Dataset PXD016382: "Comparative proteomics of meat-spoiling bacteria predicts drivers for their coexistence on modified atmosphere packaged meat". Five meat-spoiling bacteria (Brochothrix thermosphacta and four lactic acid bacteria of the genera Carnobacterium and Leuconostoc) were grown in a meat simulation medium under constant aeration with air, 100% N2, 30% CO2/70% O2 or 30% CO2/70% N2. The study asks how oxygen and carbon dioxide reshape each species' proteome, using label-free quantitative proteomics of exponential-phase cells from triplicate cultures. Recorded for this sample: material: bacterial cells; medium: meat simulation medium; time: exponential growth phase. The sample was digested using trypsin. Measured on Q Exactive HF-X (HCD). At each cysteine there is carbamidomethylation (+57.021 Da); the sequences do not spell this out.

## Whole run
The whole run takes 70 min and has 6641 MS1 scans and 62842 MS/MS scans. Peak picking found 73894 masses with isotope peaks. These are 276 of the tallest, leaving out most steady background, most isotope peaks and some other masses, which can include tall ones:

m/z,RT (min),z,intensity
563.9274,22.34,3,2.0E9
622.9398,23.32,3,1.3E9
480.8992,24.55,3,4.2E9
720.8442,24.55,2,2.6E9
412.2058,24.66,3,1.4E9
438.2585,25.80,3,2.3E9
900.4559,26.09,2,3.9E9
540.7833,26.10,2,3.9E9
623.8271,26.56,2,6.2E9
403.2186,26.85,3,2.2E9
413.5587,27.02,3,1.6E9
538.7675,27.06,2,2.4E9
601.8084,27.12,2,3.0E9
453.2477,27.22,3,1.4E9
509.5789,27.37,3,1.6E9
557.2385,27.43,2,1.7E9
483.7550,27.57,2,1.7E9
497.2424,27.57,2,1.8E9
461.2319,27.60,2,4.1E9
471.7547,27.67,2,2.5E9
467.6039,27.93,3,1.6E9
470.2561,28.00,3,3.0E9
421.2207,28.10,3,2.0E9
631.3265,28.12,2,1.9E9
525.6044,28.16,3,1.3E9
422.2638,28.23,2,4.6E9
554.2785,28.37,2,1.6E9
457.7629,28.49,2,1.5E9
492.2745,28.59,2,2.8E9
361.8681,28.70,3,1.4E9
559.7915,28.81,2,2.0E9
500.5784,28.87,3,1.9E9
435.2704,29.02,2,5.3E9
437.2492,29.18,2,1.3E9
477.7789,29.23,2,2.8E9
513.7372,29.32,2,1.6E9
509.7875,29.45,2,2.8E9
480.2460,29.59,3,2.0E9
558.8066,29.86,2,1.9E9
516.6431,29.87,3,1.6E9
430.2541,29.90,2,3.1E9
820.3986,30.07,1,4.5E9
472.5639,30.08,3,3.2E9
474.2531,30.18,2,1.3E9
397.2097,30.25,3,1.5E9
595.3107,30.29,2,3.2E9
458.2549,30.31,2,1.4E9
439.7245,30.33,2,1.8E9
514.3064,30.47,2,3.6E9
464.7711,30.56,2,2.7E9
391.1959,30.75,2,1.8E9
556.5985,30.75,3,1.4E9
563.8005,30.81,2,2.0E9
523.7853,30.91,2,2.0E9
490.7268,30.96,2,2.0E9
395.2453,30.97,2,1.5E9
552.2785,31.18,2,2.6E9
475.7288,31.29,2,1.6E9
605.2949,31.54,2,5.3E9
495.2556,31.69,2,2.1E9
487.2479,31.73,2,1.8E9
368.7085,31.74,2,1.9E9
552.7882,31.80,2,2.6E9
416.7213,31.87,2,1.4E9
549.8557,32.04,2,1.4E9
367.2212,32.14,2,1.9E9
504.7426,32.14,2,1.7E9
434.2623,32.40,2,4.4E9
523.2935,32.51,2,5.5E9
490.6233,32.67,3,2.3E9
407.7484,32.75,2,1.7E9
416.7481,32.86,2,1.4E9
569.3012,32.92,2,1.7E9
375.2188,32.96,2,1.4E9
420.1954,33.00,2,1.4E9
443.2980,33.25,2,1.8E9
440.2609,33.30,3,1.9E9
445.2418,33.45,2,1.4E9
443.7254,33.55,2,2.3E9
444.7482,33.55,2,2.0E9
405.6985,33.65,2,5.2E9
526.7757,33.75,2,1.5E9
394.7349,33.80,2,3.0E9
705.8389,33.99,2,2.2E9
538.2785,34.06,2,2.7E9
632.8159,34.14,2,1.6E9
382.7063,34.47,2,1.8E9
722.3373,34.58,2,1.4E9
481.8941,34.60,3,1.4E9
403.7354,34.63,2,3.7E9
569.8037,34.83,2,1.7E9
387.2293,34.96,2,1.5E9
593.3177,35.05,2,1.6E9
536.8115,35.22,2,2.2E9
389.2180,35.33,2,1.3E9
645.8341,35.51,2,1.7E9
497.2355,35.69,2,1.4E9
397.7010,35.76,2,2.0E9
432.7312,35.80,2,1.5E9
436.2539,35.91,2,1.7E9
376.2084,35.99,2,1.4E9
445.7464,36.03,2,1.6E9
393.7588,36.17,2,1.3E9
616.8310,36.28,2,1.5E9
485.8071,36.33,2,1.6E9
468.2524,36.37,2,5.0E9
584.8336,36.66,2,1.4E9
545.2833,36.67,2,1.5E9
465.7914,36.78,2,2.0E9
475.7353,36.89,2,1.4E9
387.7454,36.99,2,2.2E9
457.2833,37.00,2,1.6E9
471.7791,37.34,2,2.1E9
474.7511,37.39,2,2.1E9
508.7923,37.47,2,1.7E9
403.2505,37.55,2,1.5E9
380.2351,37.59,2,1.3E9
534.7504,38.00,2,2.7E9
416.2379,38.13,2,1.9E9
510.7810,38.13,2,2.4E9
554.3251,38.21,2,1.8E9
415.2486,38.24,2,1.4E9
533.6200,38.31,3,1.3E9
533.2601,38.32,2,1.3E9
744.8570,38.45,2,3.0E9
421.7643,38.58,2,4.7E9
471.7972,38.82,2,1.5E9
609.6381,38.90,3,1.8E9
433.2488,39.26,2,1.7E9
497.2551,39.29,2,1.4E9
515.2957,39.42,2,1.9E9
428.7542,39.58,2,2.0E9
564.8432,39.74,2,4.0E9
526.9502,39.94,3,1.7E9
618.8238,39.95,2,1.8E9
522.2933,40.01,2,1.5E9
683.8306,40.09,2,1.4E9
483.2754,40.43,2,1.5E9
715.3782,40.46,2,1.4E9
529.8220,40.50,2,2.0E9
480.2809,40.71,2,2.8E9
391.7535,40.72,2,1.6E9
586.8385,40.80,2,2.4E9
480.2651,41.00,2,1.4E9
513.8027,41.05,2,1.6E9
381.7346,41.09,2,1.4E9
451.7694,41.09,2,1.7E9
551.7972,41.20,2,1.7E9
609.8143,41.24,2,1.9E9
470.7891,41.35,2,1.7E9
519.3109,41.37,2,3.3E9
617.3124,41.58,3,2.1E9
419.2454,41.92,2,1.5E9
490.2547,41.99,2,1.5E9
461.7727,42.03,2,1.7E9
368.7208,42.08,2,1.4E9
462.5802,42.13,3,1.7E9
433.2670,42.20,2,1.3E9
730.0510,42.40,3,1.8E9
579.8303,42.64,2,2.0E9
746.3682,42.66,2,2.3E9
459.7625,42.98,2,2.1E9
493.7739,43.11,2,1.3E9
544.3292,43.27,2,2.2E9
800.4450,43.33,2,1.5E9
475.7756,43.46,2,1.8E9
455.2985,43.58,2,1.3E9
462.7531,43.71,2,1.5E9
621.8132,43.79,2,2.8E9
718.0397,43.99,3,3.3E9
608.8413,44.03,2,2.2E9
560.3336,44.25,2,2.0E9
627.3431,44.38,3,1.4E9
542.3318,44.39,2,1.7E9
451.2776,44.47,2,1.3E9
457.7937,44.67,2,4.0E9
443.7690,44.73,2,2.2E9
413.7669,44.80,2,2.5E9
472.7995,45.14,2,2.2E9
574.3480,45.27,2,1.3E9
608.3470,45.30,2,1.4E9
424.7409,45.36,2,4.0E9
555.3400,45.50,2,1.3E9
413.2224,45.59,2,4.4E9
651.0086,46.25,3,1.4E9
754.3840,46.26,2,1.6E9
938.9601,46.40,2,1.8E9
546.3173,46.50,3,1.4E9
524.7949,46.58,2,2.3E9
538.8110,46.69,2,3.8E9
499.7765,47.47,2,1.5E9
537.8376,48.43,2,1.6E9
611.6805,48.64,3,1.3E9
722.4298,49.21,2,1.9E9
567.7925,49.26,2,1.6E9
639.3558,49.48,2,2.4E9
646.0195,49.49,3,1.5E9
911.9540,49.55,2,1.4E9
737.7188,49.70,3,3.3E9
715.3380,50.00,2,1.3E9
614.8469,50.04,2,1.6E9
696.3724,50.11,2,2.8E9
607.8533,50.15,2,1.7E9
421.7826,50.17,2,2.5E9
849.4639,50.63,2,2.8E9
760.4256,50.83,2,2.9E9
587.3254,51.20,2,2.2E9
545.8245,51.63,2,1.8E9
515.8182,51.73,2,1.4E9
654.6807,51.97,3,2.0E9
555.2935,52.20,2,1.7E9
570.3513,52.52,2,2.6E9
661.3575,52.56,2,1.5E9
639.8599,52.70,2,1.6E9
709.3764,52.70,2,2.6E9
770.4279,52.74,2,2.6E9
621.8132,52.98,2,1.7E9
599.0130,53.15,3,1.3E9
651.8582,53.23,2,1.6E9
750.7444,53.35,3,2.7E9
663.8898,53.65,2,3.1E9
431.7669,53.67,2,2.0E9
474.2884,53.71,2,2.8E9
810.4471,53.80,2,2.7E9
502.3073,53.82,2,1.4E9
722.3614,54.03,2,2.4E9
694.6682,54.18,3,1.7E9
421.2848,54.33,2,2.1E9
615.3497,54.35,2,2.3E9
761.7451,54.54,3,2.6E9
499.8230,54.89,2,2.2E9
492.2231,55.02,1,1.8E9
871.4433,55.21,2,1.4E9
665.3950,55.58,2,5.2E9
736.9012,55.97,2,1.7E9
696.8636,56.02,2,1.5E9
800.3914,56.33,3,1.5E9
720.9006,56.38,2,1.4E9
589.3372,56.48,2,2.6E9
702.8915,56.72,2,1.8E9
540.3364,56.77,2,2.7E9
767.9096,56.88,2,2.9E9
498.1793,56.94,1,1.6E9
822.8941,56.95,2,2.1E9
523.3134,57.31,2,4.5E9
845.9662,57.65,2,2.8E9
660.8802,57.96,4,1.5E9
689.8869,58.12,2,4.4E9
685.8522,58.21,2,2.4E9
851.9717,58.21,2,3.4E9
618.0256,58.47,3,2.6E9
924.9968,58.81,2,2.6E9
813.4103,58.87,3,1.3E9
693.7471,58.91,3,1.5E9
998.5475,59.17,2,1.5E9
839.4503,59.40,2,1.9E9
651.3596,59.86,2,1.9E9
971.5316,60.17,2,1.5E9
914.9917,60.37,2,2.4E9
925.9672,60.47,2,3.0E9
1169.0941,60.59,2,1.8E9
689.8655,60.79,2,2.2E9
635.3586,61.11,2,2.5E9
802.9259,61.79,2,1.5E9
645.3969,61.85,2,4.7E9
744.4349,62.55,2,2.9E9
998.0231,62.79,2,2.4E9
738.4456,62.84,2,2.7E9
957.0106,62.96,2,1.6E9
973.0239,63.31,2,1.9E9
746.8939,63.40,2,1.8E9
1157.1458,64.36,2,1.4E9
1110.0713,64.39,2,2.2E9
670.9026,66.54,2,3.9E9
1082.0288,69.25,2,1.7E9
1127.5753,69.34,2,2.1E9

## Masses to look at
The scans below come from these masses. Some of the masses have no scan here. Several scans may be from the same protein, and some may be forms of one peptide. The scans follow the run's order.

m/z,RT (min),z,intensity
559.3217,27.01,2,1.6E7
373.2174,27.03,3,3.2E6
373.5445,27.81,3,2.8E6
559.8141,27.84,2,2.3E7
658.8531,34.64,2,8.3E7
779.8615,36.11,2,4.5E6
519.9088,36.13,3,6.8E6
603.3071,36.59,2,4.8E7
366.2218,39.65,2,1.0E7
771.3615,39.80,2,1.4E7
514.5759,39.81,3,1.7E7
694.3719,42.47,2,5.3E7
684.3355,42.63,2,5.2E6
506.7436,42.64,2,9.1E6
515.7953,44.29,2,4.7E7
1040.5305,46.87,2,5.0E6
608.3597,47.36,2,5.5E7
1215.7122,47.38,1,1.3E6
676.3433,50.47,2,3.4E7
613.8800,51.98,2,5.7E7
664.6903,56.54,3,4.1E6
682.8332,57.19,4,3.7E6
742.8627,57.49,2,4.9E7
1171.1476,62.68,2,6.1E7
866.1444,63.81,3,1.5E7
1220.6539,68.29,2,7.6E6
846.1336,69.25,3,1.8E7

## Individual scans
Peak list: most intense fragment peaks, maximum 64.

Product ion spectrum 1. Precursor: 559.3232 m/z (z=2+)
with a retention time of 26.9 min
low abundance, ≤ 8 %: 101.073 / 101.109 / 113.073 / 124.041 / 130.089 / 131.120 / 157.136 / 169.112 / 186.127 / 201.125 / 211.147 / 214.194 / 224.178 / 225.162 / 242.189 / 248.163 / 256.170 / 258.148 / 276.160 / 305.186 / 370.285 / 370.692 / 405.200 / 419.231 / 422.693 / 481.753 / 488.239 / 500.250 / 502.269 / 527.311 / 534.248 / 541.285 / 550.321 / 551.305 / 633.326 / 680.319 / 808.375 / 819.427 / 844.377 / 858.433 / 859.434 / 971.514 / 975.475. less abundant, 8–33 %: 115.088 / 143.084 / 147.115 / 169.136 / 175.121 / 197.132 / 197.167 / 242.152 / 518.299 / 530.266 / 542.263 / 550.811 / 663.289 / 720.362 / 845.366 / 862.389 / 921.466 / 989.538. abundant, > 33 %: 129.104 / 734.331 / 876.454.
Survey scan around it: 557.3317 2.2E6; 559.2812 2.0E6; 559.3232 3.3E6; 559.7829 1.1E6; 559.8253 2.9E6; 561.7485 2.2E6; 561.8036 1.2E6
What each peak is: 147.115 y1, 248.163 y2, 305.186 y3, 419.231 y4, 518.299 y5, 633.326 y6, 720.362 y7, 819.427 y8, 876.454 y9, 989.538 y10, 242.189 b2, 129.104 y1-H2O, 130.089 y1-NH3, 858.433 y9-H2O, 859.434 y9-NH3, 224.178 b2-H2O, 225.162 b2-NH3, 101.109 a1, 214.194 a2, 550.321 parent-H2O++, 550.811 parent-NH3++
Sequence: KIGVSDVNGTK, probability 99%
Looks chimeric with: AALQAEEEEK/2 at m/z 559.28, with 143.084 b2, 256.170 b3, 276.160 y2, 405.200 y3, 534.248 y4, 663.289 y5, 734.331 y6, 862.389 y7, 975.475 y8

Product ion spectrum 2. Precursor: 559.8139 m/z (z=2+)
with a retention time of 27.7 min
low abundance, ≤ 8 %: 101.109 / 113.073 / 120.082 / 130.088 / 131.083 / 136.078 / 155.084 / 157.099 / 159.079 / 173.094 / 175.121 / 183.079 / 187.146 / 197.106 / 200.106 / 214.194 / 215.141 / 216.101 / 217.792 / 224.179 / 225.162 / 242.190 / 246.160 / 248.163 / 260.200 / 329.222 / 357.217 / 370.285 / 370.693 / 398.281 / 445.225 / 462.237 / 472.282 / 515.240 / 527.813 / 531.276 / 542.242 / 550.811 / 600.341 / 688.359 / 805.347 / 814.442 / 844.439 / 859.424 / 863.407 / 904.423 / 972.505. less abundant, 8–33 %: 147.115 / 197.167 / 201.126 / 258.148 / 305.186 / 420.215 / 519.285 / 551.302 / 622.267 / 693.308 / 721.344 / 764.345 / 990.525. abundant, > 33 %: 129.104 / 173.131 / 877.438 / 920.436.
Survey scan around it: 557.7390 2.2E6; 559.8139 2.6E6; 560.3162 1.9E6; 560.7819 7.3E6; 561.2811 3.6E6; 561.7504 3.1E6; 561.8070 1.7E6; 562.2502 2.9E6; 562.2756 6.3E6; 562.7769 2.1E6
Against scan 1, this peptide measures about 0.98 Da heavier. Recurring here: that scan's b2, y1, y2 and y3. Moved by the same mass: scan 1's y4 to 420.215, y5 to 519.285, y7 to 721.344, y9 to 877.438, y10 to 990.525.
What each peak is: 147.115 y1, 248.163 y2, 305.186 y3, 420.215 y4, 519.285 y5, 721.344 y7, 877.438 y9, 990.525 y10, 242.190 b2, 398.281 b4, 600.341 b6, 814.442 b8, 972.505 b10, 129.104 y1-H2O, 130.088 y1-NH3, 859.424 y9-H2O, 224.179 b2-H2O, 225.162 b2-NH3, 101.109 a1, 214.194 a2, 370.285 a4, 550.811 parent-H2O++, 551.302 parent-NH3++, 357.217 internal IGVS
Sequence: KIGVSDVN[Deamidated]GTK, probability 99%

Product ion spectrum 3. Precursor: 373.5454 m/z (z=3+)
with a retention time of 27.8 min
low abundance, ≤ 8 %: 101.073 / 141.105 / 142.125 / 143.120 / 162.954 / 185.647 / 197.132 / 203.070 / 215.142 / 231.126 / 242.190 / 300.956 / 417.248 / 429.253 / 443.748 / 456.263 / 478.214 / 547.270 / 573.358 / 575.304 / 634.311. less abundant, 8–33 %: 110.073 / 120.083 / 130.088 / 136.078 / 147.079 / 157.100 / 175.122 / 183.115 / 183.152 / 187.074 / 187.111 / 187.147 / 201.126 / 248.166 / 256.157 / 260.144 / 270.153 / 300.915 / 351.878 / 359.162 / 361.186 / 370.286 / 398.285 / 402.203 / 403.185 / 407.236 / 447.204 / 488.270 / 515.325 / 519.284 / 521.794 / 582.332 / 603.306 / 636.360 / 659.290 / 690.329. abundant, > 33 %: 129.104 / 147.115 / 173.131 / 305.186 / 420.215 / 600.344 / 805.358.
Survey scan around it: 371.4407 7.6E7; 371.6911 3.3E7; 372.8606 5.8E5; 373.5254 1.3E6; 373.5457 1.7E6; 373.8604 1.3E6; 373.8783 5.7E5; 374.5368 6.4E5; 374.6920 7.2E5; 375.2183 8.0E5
Same neutral mass as scan 2, in a different charge state and at about the same time. The peaks in common include scan 2's b2, b4, b6, y1, y2, y3, y4 and y5.
What each peak is: 147.115 y1, 248.166 y2, 305.186 y3, 420.215 y4, 519.284 y5, 260.144 y5++, 634.311 y6, 242.190 b2, 398.285 b4, 600.344 b6, 129.104 y1-H2O, 130.088 y1-NH3, 402.203 y4-H2O, 403.185 y4-NH3, 141.105 b3-H2O++, 582.332 b6-H2O, 370.286 a4, 359.162 internal GVSD
Sequence: KIGVSDVN[Deamidated]GTK, probability 99%

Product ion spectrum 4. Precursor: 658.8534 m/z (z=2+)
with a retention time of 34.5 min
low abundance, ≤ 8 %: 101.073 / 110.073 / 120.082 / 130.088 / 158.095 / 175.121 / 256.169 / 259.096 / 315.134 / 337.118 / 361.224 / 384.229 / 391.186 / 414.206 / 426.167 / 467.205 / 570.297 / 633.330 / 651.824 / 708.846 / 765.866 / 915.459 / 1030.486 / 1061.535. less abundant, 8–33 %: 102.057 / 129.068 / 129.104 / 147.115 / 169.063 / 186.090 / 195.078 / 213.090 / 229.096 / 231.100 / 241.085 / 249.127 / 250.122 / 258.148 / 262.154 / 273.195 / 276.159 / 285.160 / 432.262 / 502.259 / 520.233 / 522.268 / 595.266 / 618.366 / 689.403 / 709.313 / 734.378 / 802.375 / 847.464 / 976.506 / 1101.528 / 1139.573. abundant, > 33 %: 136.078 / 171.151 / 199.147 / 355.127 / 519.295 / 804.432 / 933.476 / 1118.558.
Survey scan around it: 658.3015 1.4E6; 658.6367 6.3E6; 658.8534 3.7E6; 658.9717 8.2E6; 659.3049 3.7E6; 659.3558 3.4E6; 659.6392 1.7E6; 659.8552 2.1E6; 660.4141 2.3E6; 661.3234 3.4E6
What each peak is: 175.121 y1, 262.154 y2, 361.224 y3, 432.262 y4, 519.295 y5, 618.366 y6, 689.403 y7, 804.432 y8, 933.476 y9, 1061.535 y10, 1118.558 y11, 199.147 b2, 256.169 b3, 384.229 b4, 158.095 y1-NH3, 915.459 y9-H2O, 522.268 y10-H2O++, 1101.528 y11-NH3, 171.151 a2, 186.090 internal GQ, 258.148 internal AVS, 285.160 internal VGQ, 315.134 internal GQE, 414.206 internal VGQE, 101.073 Q immonium, 102.057 E immonium
Sequence: VVGQEDAVSAVSR, probability 99%

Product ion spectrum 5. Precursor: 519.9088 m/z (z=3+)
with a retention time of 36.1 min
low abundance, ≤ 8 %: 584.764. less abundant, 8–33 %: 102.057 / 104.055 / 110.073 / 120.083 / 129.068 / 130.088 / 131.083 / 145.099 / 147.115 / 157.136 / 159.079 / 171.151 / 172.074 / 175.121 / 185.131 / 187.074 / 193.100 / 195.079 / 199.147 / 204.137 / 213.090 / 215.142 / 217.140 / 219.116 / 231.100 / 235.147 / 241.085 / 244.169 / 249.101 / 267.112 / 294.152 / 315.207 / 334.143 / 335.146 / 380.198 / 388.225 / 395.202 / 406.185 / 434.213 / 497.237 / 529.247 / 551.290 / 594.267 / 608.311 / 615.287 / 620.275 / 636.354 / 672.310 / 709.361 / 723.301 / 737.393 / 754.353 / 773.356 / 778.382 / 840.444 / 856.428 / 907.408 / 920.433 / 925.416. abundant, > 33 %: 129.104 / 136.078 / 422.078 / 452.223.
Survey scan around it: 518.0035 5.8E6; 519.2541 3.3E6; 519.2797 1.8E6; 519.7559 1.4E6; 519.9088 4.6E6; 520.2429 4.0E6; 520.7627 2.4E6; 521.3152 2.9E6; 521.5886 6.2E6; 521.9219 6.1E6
What each peak is: 147.115 y1, 294.152 y2, 395.202 y3, 452.223 y4, 615.287 y5, 672.310 y6, 773.356 y7, 920.433 y8, 529.247 y9++, 129.104 y1-H2O, 130.088 y1-NH3, 388.225 y4-CH4SO, 434.213 y4-H2O, 551.290 y5-CH4SO, 608.311 y6-CH4SO, 709.361 y7-CH4SO, 856.428 y8-CH4SO, 584.764 y10-H2O++, 241.085 b2-H2O, 620.275 b5-H2O, 925.416 b8-H2O, 102.057 a1, 231.100 a2, 131.083 internal TG-CO, 159.079 internal TG, 249.101 internal EH-H2O, 267.112 internal EH, 380.198 internal IEH, 104.055 M immonium, 110.073 H immonium, 120.083 F immonium, 136.078 Y immonium
Sequence: EEIEHFTGYGTM[Oxidation]K, probability 99%

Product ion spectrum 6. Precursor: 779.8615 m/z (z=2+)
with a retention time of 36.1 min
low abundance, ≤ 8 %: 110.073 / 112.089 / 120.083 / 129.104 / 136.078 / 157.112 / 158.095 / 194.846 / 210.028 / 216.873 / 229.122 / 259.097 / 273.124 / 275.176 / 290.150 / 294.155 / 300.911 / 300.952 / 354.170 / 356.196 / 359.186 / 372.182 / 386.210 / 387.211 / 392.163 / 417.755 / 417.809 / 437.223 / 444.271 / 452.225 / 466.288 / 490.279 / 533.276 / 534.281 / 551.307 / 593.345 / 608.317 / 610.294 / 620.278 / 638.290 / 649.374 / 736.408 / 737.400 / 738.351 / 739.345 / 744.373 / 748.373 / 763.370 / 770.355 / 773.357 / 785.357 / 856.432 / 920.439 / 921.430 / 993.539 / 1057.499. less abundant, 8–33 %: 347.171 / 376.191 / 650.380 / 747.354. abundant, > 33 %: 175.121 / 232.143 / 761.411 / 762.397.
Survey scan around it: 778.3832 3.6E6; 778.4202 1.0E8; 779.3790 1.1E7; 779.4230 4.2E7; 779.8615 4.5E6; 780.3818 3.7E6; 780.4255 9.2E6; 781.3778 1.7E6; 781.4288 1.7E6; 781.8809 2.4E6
What each peak is: 294.155 y2, 452.225 y4, 773.357 y7, 920.439 y8, 1057.499 y9, 259.097 b2, 372.182 b3, 638.290 b5, 785.357 b6, 129.104 y1-H2O, 608.317 y6-CH4SO, 856.432 y8-CH4SO, 354.170 b3-H2O, 620.278 b5-H2O, 610.294 a5, 770.355 parent-H2O++, 110.073 H immonium, 120.083 F immonium, 136.078 Y immonium
Sequence: EEIEHFTGYGTM[Oxidation]K isolated at M+1, probability 80%

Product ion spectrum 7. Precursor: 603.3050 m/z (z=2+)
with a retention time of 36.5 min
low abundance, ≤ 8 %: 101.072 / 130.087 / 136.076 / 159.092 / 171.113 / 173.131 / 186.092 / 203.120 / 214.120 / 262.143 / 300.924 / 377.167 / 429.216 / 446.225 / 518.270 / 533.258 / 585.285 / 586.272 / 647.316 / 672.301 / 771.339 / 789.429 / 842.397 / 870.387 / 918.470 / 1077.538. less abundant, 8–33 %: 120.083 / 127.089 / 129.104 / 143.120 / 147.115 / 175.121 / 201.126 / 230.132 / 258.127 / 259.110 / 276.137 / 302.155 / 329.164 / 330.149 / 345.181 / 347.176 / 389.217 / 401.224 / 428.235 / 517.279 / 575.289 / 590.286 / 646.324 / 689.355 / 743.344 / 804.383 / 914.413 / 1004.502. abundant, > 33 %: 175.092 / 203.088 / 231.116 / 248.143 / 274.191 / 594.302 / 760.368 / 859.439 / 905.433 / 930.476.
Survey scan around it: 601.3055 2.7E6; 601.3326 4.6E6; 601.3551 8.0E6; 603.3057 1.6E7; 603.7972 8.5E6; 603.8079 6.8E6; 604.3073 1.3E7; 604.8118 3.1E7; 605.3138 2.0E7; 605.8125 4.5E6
What each peak is: 175.121 y1, 274.191 y2, 389.217 y3, 517.279 y4, 646.324 y5, 760.368 y6, 859.439 y7, 930.476 y8, 1077.538 y9, 276.137 b2, 347.176 b3, 743.344 y6-NH3, 258.127 b2-H2O, 259.110 b2-NH3, 329.164 b3-H2O, 330.149 b3-NH3, 428.235 b4-H2O, 429.216 b4-NH3, 672.301 b6-NH3, 914.413 b8-H2O, 101.072 a1, 248.143 a2, 594.302 parent-H2O++, 214.120 internal VN, 120.083 F immonium
Sequence: QFAVNEQDVR, probability 99%

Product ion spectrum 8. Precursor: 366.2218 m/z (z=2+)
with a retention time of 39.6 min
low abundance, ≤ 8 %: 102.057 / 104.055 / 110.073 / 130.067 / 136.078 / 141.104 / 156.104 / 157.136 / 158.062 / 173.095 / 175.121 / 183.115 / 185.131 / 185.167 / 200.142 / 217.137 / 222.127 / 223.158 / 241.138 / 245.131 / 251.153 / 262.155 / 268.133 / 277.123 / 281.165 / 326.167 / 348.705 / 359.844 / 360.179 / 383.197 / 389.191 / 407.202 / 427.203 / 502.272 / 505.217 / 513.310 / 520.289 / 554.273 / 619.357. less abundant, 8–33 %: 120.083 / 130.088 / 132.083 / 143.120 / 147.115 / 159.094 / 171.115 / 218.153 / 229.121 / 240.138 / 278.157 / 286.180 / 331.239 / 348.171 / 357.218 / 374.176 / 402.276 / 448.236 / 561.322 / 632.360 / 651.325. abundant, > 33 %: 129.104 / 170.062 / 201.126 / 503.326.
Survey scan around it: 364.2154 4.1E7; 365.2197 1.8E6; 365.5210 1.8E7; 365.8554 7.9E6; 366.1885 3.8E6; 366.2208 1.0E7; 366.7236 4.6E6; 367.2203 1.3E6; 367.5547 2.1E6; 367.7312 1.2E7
What each peak is: 147.115 y1, 218.153 y2, 331.239 y3, 402.276 y4, 503.326 y5, 229.121 b2, 129.104 y1-H2O, 130.088 y1-NH3, 200.142 y2-H2O, 383.197 b4-H2O, 201.126 a2, 357.218 parent-H2O++, 286.180 internal LTA
Sequence: DLTALAK, probability 90%

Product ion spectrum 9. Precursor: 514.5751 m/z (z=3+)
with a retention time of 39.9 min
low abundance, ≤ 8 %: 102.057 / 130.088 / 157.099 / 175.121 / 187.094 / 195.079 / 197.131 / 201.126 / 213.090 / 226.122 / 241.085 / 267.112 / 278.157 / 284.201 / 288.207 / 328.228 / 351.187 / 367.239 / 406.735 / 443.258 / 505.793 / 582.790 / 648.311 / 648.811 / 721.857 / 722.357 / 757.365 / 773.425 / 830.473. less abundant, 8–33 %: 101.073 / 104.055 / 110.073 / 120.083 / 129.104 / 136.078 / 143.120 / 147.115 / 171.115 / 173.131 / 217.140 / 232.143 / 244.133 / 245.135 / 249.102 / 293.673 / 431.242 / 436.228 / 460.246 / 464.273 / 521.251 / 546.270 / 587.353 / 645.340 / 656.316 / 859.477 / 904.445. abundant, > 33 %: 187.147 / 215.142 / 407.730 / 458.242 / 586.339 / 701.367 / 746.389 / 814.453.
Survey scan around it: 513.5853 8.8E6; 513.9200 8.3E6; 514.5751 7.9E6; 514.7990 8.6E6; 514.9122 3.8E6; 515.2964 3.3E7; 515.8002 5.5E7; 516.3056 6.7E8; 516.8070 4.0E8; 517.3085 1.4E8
Relative to scan 5, the neutral mass is about 16.00 Da lighter. The peaks in common include that scan's y1. Shifted by that mass, divided by the ion's charge: scan 5's y2 to 278.157, y4 to 436.228, y6 to 656.316, y7 to 757.365, y9++ to 521.251.
What each peak is: 147.115 y1, 278.157 y2, 436.228 y4, 656.316 y6, 757.365 y7, 521.251 y9++, 129.104 y1-H2O, 130.088 y1-NH3, 241.085 b2-H2O, 102.057 a1, 104.055 M immonium, 110.073 H immonium, 120.083 F immonium, 136.078 Y immonium
Sequence: EEIEHFTGYGTMK, probability 90%
Looks chimeric with: GLITVDAQGR/2 at m/z 515.30, with 171.115 b2, 175.121 y1, 232.143 y2, 284.201 b3, 431.242 y4, 546.270 y5, 645.340 y6, 746.389 y7, 859.477 y8

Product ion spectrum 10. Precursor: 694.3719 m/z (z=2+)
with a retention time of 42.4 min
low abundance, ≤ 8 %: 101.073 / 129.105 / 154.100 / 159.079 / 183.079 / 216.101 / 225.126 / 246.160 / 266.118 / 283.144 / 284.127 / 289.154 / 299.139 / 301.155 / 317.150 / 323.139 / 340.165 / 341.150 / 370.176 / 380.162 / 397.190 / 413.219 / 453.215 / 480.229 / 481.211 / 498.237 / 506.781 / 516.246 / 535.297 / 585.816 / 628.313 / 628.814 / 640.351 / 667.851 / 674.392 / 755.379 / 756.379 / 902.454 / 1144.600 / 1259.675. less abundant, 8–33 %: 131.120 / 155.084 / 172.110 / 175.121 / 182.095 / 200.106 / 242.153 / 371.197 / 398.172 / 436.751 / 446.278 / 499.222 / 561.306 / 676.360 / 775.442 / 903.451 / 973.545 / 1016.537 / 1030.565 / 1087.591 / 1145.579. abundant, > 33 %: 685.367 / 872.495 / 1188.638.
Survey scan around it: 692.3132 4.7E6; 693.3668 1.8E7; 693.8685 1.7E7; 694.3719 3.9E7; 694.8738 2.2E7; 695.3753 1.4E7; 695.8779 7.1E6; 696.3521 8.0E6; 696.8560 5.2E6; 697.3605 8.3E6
What each peak is: 175.121 y1, 246.160 y2, 446.278 y4, 561.306 y5, 674.392 y6, 775.442 y7, 872.495 y8, 436.751 y8++, 973.545 y9, 1030.565 y10, 1087.591 y11, 1188.638 y12, 1259.675 y13, 200.106 b2, 301.155 b3, 516.246 b6, 506.781 y10-H2O++, 535.297 y11-H2O++, 585.816 y12-H2O++, 182.095 b2-H2O, 183.079 b2-NH3, 283.144 b3-H2O, 284.127 b3-NH3, 340.165 b4-H2O, 341.150 b4-NH3, 397.190 b5-H2O, 398.172 b5-NH3, 498.237 b6-H2O, 499.222 b6-NH3, 101.073 a1, 172.110 a2, 685.367 parent-H2O++, 159.079 internal TG, 216.101 internal TGG, 317.150 internal TGGT
Sequence: QATGGTPTLDSLAR, probability 99%
Looks chimeric with: LQELFDVQHEK/2 at m/z 693.37, with 242.153 b2, 371.197 b3, 413.219 y3, 640.351 y5, 755.379 y6, 902.454 y7

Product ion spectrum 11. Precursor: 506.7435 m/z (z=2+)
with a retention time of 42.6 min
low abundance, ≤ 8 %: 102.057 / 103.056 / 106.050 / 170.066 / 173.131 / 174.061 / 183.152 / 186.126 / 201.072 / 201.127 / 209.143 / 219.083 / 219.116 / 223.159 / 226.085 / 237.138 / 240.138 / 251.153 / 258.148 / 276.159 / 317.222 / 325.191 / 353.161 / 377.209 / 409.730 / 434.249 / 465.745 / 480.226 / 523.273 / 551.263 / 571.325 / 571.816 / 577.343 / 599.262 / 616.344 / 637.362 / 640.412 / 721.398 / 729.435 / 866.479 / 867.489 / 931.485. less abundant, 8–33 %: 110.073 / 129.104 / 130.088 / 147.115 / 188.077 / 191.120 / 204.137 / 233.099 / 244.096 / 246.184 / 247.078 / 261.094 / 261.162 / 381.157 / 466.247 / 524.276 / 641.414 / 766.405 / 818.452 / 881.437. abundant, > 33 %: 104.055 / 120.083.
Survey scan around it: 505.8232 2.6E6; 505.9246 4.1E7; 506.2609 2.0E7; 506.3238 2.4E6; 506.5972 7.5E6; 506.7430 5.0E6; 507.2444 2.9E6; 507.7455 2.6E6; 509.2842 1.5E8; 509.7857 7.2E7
What each peak is: 147.115 y1, 276.159 y2, 377.209 y3, 524.276 y4, 637.362 y5, 766.405 y6, 881.437 y7, 247.078 b2, 129.104 y1-H2O, 130.088 y1-NH3, 258.148 y2-H2O, 219.083 a2, 102.057 E immonium, 104.055 M immonium, 120.083 F immonium
Sequence: MDELFTEK, probability 99%

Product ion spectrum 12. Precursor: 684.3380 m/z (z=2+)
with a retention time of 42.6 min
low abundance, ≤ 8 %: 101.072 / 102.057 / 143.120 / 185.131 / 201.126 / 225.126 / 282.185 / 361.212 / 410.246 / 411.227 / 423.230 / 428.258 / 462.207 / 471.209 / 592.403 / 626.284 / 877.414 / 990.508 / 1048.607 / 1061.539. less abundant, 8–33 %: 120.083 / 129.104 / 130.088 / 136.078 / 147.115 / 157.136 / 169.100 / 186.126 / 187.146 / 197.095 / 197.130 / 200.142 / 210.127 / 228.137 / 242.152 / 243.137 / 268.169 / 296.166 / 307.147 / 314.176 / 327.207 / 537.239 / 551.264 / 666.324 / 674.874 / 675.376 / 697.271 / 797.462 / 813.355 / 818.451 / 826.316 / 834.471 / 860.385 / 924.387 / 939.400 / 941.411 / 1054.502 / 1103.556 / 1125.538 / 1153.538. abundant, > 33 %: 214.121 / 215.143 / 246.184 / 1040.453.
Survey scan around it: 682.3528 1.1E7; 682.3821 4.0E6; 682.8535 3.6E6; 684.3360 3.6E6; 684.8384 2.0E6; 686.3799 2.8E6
What each peak is: 147.115 y1, 423.230 y3, 666.324 y5, 813.355 y6, 941.411 y7, 471.209 y7++, 1054.502 y8, 1125.538 y9, 243.137 b2, 314.176 b3, 129.104 y1-H2O, 130.088 y1-NH3, 877.414 y7-CH4SO, 924.387 y7-NH3, 462.207 y7-H2O++, 990.508 y8-CH4SO, 1061.539 y9-CH4SO, 225.126 b2-H2O, 296.166 b3-H2O, 102.057 a1, 215.143 a2, 101.072 Q immonium, 120.083 F immonium
Sequence: ELAIQM[Oxidation]QDFEK, probability 99%
Looks chimeric with: VNITLECTECK/2 at m/z 683.83, with 214.121 b2, 307.147 y2, 327.207 b3, 428.258 b4, 537.239 y4, 697.271 y5, 826.316 y6, 939.400 y7, 1040.453 y8, 1153.538 y9

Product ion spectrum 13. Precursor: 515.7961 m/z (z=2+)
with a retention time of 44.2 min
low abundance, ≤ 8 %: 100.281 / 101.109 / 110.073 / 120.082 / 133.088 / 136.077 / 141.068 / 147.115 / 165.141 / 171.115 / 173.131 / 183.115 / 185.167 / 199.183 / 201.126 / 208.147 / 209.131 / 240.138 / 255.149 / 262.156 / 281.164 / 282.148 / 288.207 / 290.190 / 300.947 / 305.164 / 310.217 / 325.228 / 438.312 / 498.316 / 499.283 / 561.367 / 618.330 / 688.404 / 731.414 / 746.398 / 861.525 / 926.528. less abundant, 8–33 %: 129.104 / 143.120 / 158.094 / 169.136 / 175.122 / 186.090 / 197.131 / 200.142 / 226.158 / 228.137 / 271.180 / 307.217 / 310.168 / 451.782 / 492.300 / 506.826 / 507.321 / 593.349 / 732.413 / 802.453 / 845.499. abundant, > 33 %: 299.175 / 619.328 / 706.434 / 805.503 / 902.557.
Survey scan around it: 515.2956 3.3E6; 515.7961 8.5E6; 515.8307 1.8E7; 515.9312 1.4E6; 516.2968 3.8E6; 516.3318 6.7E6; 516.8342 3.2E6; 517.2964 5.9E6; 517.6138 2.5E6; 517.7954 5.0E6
What each peak is: 175.122 y1, 619.328 y5, 310.168 y5++, 732.413 y6, 845.499 y7, 186.090 b2, 299.175 b3, 255.149 y2-NH3, 281.164 b3-H2O, 282.148 b3-NH3, 158.094 a2, 271.180 a3, 136.077 Y immonium
Sequence: NALLPYSPR, probability 99%

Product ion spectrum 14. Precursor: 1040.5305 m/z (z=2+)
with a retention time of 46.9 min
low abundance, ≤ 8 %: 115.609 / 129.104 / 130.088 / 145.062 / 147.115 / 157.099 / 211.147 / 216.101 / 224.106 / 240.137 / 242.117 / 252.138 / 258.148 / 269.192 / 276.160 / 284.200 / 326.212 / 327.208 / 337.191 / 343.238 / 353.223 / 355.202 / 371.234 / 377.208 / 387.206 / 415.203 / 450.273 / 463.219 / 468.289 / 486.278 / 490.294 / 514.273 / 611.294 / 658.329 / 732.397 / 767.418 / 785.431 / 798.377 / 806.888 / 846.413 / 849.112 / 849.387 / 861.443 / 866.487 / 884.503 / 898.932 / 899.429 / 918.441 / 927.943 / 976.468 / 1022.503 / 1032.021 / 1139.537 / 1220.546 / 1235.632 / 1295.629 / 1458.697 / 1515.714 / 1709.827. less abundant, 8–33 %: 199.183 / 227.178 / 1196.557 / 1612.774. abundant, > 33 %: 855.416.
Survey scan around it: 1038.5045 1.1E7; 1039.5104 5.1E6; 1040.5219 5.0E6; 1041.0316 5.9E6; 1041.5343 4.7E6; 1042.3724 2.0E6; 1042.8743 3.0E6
What each peak is: 147.115 y1, 276.160 y2, 377.208 y3, 490.294 y4, 732.397 y7, 861.443 y8, 976.468 y9, 1139.537 y10, 1196.557 y11, 1295.629 y12, 1458.697 y13, 1515.714 y14, 1612.774 y15, 806.888 y15++, 1709.827 y16, 855.416 y16++, 898.932 y17++, 227.178 b2, 284.200 b3, 371.234 b4, 468.289 b5, 785.431 b8, 884.503 b9, 129.104 y1-H2O, 130.088 y1-NH3, 258.148 y2-H2O, 798.377 y15-NH3++, 846.413 y16-H2O++, 918.441 y18-H2O++, 353.223 b4-H2O, 450.273 b5-H2O, 767.418 b8-H2O, 866.487 b9-H2O, 199.183 a2, 343.238 a4, 1032.021 parent-NH3++, 145.062 internal GS, 157.099 internal VG, 224.106 internal GSP-H2O, 242.117 internal GSP, 252.138 internal PPG, 355.202 internal IGSP, 415.203 internal PPGY, 514.273 internal PPGYV, 899.429 y17++ isotope
Sequence: LIGSPPGYVGYDEGGQLTEK, probability 99%

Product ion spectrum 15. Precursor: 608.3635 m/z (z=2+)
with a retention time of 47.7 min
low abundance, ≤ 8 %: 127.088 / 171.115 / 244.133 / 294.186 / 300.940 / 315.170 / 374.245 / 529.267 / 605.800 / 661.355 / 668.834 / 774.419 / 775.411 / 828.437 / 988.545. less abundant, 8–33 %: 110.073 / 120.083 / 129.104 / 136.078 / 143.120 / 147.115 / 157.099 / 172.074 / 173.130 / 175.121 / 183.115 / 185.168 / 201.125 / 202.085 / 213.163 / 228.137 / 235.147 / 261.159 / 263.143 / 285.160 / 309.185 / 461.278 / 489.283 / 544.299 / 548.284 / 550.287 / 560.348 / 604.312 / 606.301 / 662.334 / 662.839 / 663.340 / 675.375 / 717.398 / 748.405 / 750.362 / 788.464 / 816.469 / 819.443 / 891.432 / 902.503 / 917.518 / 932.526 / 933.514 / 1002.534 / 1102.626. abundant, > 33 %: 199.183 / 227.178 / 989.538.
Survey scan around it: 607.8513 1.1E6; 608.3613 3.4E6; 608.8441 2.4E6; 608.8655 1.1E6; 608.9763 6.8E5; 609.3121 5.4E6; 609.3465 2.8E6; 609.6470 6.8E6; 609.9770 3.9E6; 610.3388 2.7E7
What each peak is: 147.115 y1, 261.159 y2, 374.245 y3, 461.278 y4, 560.348 y5, 675.375 y6, 788.464 y7, 902.503 y8, 989.538 y9, 1102.626 y10, 227.178 b2, 129.104 y1-H2O, 244.133 y2-NH3, 199.183 a2, 315.170 internal LSN
Sequence: ILSNLDVSLNK, probability 90%
Looks chimeric with: GVAATVIDISNR/2 at m/z 608.35, with 157.099 b2, 175.121 y1, 228.137 b3, 489.283 y4, 604.312 y5, 717.398 y6, 816.469 y7, 917.518 y8

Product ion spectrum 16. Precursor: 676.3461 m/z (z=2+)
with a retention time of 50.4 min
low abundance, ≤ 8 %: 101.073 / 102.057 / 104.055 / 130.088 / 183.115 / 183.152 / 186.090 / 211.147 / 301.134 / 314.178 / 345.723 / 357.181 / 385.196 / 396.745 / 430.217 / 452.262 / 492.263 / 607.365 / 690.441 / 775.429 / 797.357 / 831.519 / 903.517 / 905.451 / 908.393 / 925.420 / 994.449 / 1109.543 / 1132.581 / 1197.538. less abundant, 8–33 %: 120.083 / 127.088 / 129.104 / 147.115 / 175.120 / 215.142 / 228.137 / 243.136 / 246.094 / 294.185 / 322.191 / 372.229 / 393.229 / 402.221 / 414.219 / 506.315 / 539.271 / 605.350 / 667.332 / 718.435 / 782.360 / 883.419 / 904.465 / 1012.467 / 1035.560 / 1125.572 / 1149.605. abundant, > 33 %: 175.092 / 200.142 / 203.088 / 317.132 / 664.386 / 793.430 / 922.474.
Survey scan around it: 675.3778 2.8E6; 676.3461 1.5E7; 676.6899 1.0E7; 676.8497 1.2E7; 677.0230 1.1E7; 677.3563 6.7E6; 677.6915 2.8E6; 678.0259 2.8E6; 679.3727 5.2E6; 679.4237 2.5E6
Relative to scan 12, this peptide measures about 15.98 Da lighter. Shared peaks include scan 12's b2, b3 and y1. Moved by the same mass: scan 12's y6 to 797.357, y7 to 925.420, y9 to 1109.543.
What each peak is: 147.115 y1, 797.357 y6, 925.420 y7, 1109.543 y9, 243.136 b2, 314.178 b3, 129.104 y1-H2O, 130.088 y1-NH3, 908.393 y7-NH3, 102.057 a1, 215.142 a2, 667.332 parent-H2O++, 101.073 Q immonium, 104.055 M immonium, 120.083 F immonium
Sequence: ELAIQMQDFEK, probability 90%

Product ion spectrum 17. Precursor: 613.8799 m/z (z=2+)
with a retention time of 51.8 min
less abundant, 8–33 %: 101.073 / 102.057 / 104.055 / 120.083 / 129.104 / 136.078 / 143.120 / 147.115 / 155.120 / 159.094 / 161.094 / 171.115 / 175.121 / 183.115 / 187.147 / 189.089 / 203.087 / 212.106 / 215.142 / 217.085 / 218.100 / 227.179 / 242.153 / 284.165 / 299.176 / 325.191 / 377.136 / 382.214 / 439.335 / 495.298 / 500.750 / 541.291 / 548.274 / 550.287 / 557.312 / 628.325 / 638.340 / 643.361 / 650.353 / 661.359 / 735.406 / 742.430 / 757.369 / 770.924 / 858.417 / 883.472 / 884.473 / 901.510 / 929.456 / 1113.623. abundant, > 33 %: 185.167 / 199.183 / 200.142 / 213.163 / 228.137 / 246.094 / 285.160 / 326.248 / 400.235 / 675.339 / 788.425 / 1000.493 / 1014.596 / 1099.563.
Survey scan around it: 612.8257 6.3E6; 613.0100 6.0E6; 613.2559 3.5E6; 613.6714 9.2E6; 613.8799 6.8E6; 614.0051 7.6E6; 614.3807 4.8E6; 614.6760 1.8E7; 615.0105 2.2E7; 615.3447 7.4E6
What each peak is: 147.115 y1, 675.339 y6, 788.425 y7, 901.510 y8, 1014.596 y9, 213.163 b2, 326.248 b3, 439.335 b4, 129.104 y1-H2O, 200.142 y2-H2O, 185.167 a2, 101.073 Q immonium, 102.057 E immonium
Sequence: LVLILAQEEAK, probability 99%
Looks chimeric with: NLGIQTIVAATESGHTAR/3 at m/z 613.67, with 175.121 y1, 228.137 b2, 285.160 b3, 541.291 y5, 628.325 y6, 757.369 y7, 858.417 y8, 929.456 y9, 1000.493 y10, 1099.563 y11

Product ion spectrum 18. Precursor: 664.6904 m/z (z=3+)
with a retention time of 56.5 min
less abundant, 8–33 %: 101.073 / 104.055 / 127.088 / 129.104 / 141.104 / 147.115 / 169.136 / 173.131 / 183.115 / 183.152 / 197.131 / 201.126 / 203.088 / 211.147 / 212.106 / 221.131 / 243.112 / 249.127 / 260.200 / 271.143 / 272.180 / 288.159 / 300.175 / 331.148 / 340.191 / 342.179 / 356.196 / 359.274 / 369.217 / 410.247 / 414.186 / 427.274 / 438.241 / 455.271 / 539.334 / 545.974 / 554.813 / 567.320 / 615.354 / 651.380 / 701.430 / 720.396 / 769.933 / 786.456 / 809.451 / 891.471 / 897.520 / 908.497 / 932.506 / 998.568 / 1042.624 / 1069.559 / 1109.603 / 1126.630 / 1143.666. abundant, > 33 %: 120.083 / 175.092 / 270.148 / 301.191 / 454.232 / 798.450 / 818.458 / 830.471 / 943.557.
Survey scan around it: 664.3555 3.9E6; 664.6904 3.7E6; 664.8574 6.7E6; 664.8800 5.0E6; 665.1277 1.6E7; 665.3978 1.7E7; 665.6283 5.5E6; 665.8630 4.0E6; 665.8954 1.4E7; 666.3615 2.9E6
What each peak is: 147.115 y1, 615.354 y7, 129.104 y1-H2O, 104.055 M immonium, 120.083 F immonium
Sequence: DPNRPIGSFMFLGPTGVGK isolated at M+2, probability 35%

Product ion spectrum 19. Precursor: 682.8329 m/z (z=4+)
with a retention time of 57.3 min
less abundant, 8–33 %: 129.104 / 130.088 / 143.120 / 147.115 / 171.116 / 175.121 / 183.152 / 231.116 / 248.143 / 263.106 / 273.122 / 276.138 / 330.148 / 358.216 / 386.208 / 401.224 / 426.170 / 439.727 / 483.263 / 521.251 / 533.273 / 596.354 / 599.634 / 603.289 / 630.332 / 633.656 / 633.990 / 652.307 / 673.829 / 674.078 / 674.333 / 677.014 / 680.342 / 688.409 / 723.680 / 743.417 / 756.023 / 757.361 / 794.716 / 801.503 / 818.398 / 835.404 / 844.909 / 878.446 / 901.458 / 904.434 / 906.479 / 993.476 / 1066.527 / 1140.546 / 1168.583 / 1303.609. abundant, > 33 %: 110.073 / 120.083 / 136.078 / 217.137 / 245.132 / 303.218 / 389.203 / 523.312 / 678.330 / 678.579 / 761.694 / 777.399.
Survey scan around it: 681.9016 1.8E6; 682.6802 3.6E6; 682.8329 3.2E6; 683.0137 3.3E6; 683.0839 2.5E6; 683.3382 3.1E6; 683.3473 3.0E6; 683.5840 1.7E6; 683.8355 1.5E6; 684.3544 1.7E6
Against scan 9, this peptide measures about 1186.60 Da heavier. Recurring here: that scan's y1, y7 and y9++.
What each peak is: 147.115 y1, 757.361 y7, 904.434 y8, 521.251 y9++, 599.634 y15+++, 723.680 y18+++, 761.694 y19+++, 794.716 y20+++, 818.398 y21+++, 276.138 b2, 129.104 y1-H2O, 130.088 y1-NH3, 330.148 b3-NH3, 835.404 b14-H2O++, 248.143 a2, 678.330 parent-H2O++++, 678.579 parent-NH3++++, 110.073 H immonium, 120.083 F immonium, 136.078 Y immonium
Sequence: QFAVNEQDVREEIEHFTGYGTMK, probability 90%
Looks chimeric with: FPISNAIYFDTPFDDKR/3 at m/z 682.68, with 175.121 y1, 245.132 b2, 303.218 y2, 358.216 b3, 533.273 y4, 630.332 b6, 680.342 y5, 743.417 b7, 777.399 y6, 878.446 y7, 906.479 b8, 993.476 y8, 1140.546 y9, 1168.583 b10, 1303.609 y10

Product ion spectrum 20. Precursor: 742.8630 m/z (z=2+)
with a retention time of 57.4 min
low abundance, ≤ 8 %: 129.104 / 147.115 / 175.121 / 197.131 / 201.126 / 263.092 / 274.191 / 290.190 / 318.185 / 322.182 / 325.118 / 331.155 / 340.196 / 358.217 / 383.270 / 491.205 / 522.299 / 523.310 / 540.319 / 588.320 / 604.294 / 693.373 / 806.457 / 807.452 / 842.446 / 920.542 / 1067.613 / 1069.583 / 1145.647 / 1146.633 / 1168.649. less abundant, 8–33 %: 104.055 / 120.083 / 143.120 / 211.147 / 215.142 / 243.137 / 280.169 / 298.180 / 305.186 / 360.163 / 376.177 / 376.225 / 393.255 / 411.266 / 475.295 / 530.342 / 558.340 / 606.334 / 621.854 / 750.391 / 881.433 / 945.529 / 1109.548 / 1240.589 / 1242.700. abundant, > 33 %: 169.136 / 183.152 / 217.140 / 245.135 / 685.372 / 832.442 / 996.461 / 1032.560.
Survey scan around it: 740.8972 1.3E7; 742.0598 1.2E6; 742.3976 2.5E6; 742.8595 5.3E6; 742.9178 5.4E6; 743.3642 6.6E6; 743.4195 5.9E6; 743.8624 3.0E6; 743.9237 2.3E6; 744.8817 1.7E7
What each peak is: 147.115 y1, 305.186 y3, 376.225 y4, 475.295 y5, 606.334 y6, 693.373 y7, 750.391 y8, 881.433 y9, 996.461 y10, 1109.548 y11, 1240.589 y12, 245.135 b2, 376.177 b3, 604.294 b5, 129.104 y1-H2O, 358.217 y4-H2O, 588.320 y6-H2O, 217.140 a2, 263.092 internal MM, 360.163 internal MLD, 491.205 internal MMLD, 104.055 M immonium
Sequence: LMMLDMGSMVAGTK, probability 99%
Looks chimeric with: EIPISLFPGQEVR/2 at m/z 742.92, with 175.121 y1, 243.137 b2, 274.191 y2, 685.372 y6, 832.442 y7, 945.529 y8, 1032.560 y9, 1145.647 y10, 1242.700 y11

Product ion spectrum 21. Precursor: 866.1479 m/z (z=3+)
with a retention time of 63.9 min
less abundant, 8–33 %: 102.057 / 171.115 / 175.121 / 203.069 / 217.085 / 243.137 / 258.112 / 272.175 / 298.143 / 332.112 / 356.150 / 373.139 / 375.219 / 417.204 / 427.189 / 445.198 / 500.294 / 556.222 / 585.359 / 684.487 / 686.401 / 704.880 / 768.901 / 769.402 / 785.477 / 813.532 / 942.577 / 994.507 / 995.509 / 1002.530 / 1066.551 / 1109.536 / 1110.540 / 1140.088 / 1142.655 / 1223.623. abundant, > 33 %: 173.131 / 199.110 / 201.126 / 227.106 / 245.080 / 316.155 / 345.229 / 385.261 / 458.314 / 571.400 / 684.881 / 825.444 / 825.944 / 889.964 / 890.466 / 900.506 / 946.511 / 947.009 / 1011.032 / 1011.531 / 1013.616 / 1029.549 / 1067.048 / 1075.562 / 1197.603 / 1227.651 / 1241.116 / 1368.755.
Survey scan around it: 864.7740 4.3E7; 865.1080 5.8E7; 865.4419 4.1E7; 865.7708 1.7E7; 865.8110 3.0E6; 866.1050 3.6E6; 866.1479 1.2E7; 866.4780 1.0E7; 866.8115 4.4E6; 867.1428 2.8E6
What each peak is: 175.121 y1, 345.229 y3, 458.314 y4, 571.400 y5, 684.487 y6, 813.532 y7, 942.577 y8, 1013.616 y9, 1142.655 y10, 1368.755 y12, 684.881 y12++, 375.219 b3, 585.359 b5, 686.401 b6, 785.477 b7, 900.506 b8, 1029.549 b9, 1227.651 b11, 1011.531 b9-H2O, 298.143 internal TVD-H2O, 316.155 internal TVD, 356.150 internal PEE, 427.189 internal PEEA, 445.198 internal TVDE, 102.057 E immonium
Sequence: RFAPITVDEPTPEEAEEILLGLR isolated at M+1, probability 90%

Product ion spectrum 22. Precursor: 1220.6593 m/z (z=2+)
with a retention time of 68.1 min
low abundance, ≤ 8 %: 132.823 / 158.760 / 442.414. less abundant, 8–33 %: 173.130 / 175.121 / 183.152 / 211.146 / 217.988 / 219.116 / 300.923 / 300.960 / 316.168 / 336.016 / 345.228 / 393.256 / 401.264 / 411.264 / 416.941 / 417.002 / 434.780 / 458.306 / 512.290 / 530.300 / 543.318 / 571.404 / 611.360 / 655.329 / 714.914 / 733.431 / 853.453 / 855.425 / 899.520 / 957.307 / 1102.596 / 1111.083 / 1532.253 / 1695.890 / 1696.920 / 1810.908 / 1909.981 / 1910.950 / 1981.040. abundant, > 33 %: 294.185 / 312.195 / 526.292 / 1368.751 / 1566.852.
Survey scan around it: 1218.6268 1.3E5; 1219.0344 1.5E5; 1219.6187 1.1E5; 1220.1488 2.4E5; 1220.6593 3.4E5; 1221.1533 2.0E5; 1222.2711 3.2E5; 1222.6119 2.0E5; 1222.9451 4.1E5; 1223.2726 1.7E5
What each peak is: 175.121 y1, 345.228 y3, 458.306 y4, 571.404 y5, 1368.751 y12, 1566.852 y14, 1695.890 y15, 1810.908 y16, 1909.981 y17, 1111.083 y20++, 219.116 b2, 316.168 b3, 530.300 b5, 1102.596 y20-NH3++, 512.290 b5-H2O, 611.360 b6-H2O, 855.425 b8-H2O, 183.152 internal PI-CO, 211.146 internal PI, 294.185 internal PIT-H2O, 312.195 internal PIT, 411.264 internal PITV, 526.292 internal PITVD
Sequence: FAPITVDEPTPEEAEEILLGLR isolated at M+1, probability 90%

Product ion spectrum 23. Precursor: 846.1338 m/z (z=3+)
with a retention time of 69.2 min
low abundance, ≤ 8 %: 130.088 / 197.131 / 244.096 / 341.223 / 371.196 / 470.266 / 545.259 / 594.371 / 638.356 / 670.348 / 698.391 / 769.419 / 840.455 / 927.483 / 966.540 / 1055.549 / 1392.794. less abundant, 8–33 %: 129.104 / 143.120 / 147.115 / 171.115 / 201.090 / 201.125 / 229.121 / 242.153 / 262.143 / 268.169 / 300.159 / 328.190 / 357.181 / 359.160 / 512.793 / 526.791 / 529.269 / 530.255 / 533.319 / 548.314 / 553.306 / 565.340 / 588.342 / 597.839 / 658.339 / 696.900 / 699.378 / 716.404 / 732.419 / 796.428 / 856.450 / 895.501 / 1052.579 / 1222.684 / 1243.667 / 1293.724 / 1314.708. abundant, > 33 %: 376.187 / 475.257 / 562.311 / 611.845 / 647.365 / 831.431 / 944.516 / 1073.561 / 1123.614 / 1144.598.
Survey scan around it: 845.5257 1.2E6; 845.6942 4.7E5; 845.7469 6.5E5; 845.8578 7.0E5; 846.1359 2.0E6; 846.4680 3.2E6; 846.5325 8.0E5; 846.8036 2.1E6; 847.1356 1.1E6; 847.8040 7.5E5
What each peak is: 147.115 y1, 262.143 y2, 376.187 y3, 475.257 y4, 588.342 y5, 716.404 y6, 831.431 y7, 944.516 y8, 1073.561 y9, 1144.598 y10, 1243.667 y11, 1314.708 y12, 229.121 b2, 328.190 b3, 530.255 b5, 856.450 b8, 1052.579 b10, 526.791 b10++, 1123.614 b11, 562.311 b11++, 1222.684 b12, 611.845 b12++, 1293.724 b13, 647.365 b13++, 1392.794 b14, 696.900 b14++, 732.419 b15++, 129.104 y1-H2O, 130.088 y1-NH3, 359.160 y3-NH3, 698.391 y6-H2O, 699.378 y6-NH3, 927.483 y8-NH3, 1055.549 y9-H2O, 553.306 b11-H2O++, 638.356 b13-H2O++, 201.125 a2, 840.455 parent-NH3+++, 143.120 internal VA-CO, 171.115 internal VA, 197.131 internal PV, 201.090 internal AE, 242.153 internal QL, 244.096 internal DQ, 268.169 internal PVA, 300.159 internal VAE, 341.223 internal QLV, 357.181 internal LDQ, 371.196 internal AVAE, 470.266 internal LDQL, 565.340 internal PTPVAV
Sequence: LDVSDKPTPVAVAVAELDQLVNDK, probability 99%

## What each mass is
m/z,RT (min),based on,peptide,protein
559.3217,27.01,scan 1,KIGVSDVNGTK,ATP-dependent Clp protease ATP-binding subunit (A0AAW9JXQ5)
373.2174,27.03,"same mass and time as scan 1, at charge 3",KIGVSDVNGTK,ATP-dependent Clp protease ATP-binding subunit (A0AAW9JXQ5)
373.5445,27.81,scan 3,KIGVSDVN[Deamidated]GTK,ATP-dependent Clp protease ATP-binding subunit (A0AAW9JXQ5)
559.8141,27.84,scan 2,KIGVSDVN[Deamidated]GTK,ATP-dependent Clp protease ATP-binding subunit (A0AAW9JXQ5)
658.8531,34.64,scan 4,VVGQEDAVSAVSR,ATP-dependent Clp protease ATP-binding subunit (A0AAW9JXQ5)
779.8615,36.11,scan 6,EEIEHFTGYGTM[Oxidation]K isolated at M+1 (uncertain),"ATP-dependent Clp protease ATP-binding subunit (A0AAW9JXQ5), if the peptide is right"
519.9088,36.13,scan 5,EEIEHFTGYGTM[Oxidation]K,ATP-dependent Clp protease ATP-binding subunit (A0AAW9JXQ5)
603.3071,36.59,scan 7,QFAVNEQDVR,ATP-dependent Clp protease ATP-binding subunit (A0AAW9JXQ5)
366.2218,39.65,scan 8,DLTALAK,ATP-dependent Clp protease ATP-binding subunit (A0AAW9JXQ5)
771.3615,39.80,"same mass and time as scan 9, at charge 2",EEIEHFTGYGTMK,ATP-dependent Clp protease ATP-binding subunit (A0AAW9JXQ5)
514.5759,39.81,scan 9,EEIEHFTGYGTMK,ATP-dependent Clp protease ATP-binding subunit (A0AAW9JXQ5)
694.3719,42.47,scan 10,QATGGTPTLDSLAR,ATP-dependent Clp protease ATP-binding subunit (A0AAW9JXQ5)
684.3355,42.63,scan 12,ELAIQM[Oxidation]QDFEK,ATP-dependent Clp protease ATP-binding subunit (A0AAW9JXQ5)
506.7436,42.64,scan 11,MDELFTEK,ATP-dependent Clp protease ATP-binding subunit (A0AAW9JXQ5)
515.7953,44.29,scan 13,NALLPYSPR,ATP-dependent Clp protease ATP-binding subunit (A0AAW9JXQ5)
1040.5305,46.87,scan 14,LIGSPPGYVGYDEGGQLTEK,ATP-dependent Clp protease ATP-binding subunit (A0AAW9JXQ5)
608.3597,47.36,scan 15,ILSNLDVSLNK,ATP-dependent Clp protease ATP-binding subunit (A0AAW9JXQ5)
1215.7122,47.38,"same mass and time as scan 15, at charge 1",ILSNLDVSLNK,ATP-dependent Clp protease ATP-binding subunit (A0AAW9JXQ5)
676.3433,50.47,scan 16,ELAIQMQDFEK,ATP-dependent Clp protease ATP-binding subunit (A0AAW9JXQ5)
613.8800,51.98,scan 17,LVLILAQEEAK,ATP-dependent Clp protease ATP-binding subunit (A0AAW9JXQ5)
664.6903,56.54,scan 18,DPNRPIGSFMFLGPTGVGK isolated at M+2 (only a guess),"ATP-dependent Clp protease ATP-binding subunit (A0AAW9JXQ5), if the peptide is right"
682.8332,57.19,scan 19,QFAVNEQDVREEIEHFTGYGTMK,ATP-dependent Clp protease ATP-binding subunit (A0AAW9JXQ5)
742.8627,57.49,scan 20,LMMLDMGSMVAGTK,ATP-dependent Clp protease ATP-binding subunit (A0AAW9JXQ5)
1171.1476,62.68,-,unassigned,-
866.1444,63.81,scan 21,RFAPITVDEPTPEEAEEILLGLR isolated at M+1,ATP-dependent Clp protease ATP-binding subunit (A0AAW9JXQ5)
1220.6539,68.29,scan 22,FAPITVDEPTPEEAEEILLGLR isolated at M+1,ATP-dependent Clp protease ATP-binding subunit (A0AAW9JXQ5)
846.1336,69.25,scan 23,LDVSDKPTPVAVAVAELDQLVNDK,ATP-dependent Clp protease ATP-binding subunit (A0AAW9JXQ5)

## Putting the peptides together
- Scans 1, 2, 3, 4, 5, 7, 8, 9, 10, 11, 12, 13, 14, 15, 16, 17, 19, 20, 21, 22 and 23: 17 peptides of ATP-dependent Clp protease ATP-binding subunit (RAK27_12115, A0AAW9JXQ5). These scans cover residues 1-8, 11-21, 51-73, 78-86, 126-136, 144-154, 165-185, 249-262, 343-365, 414-448, 520-532 and 596-615 of its 830 residues. Scans 6 and 18 may belong here too.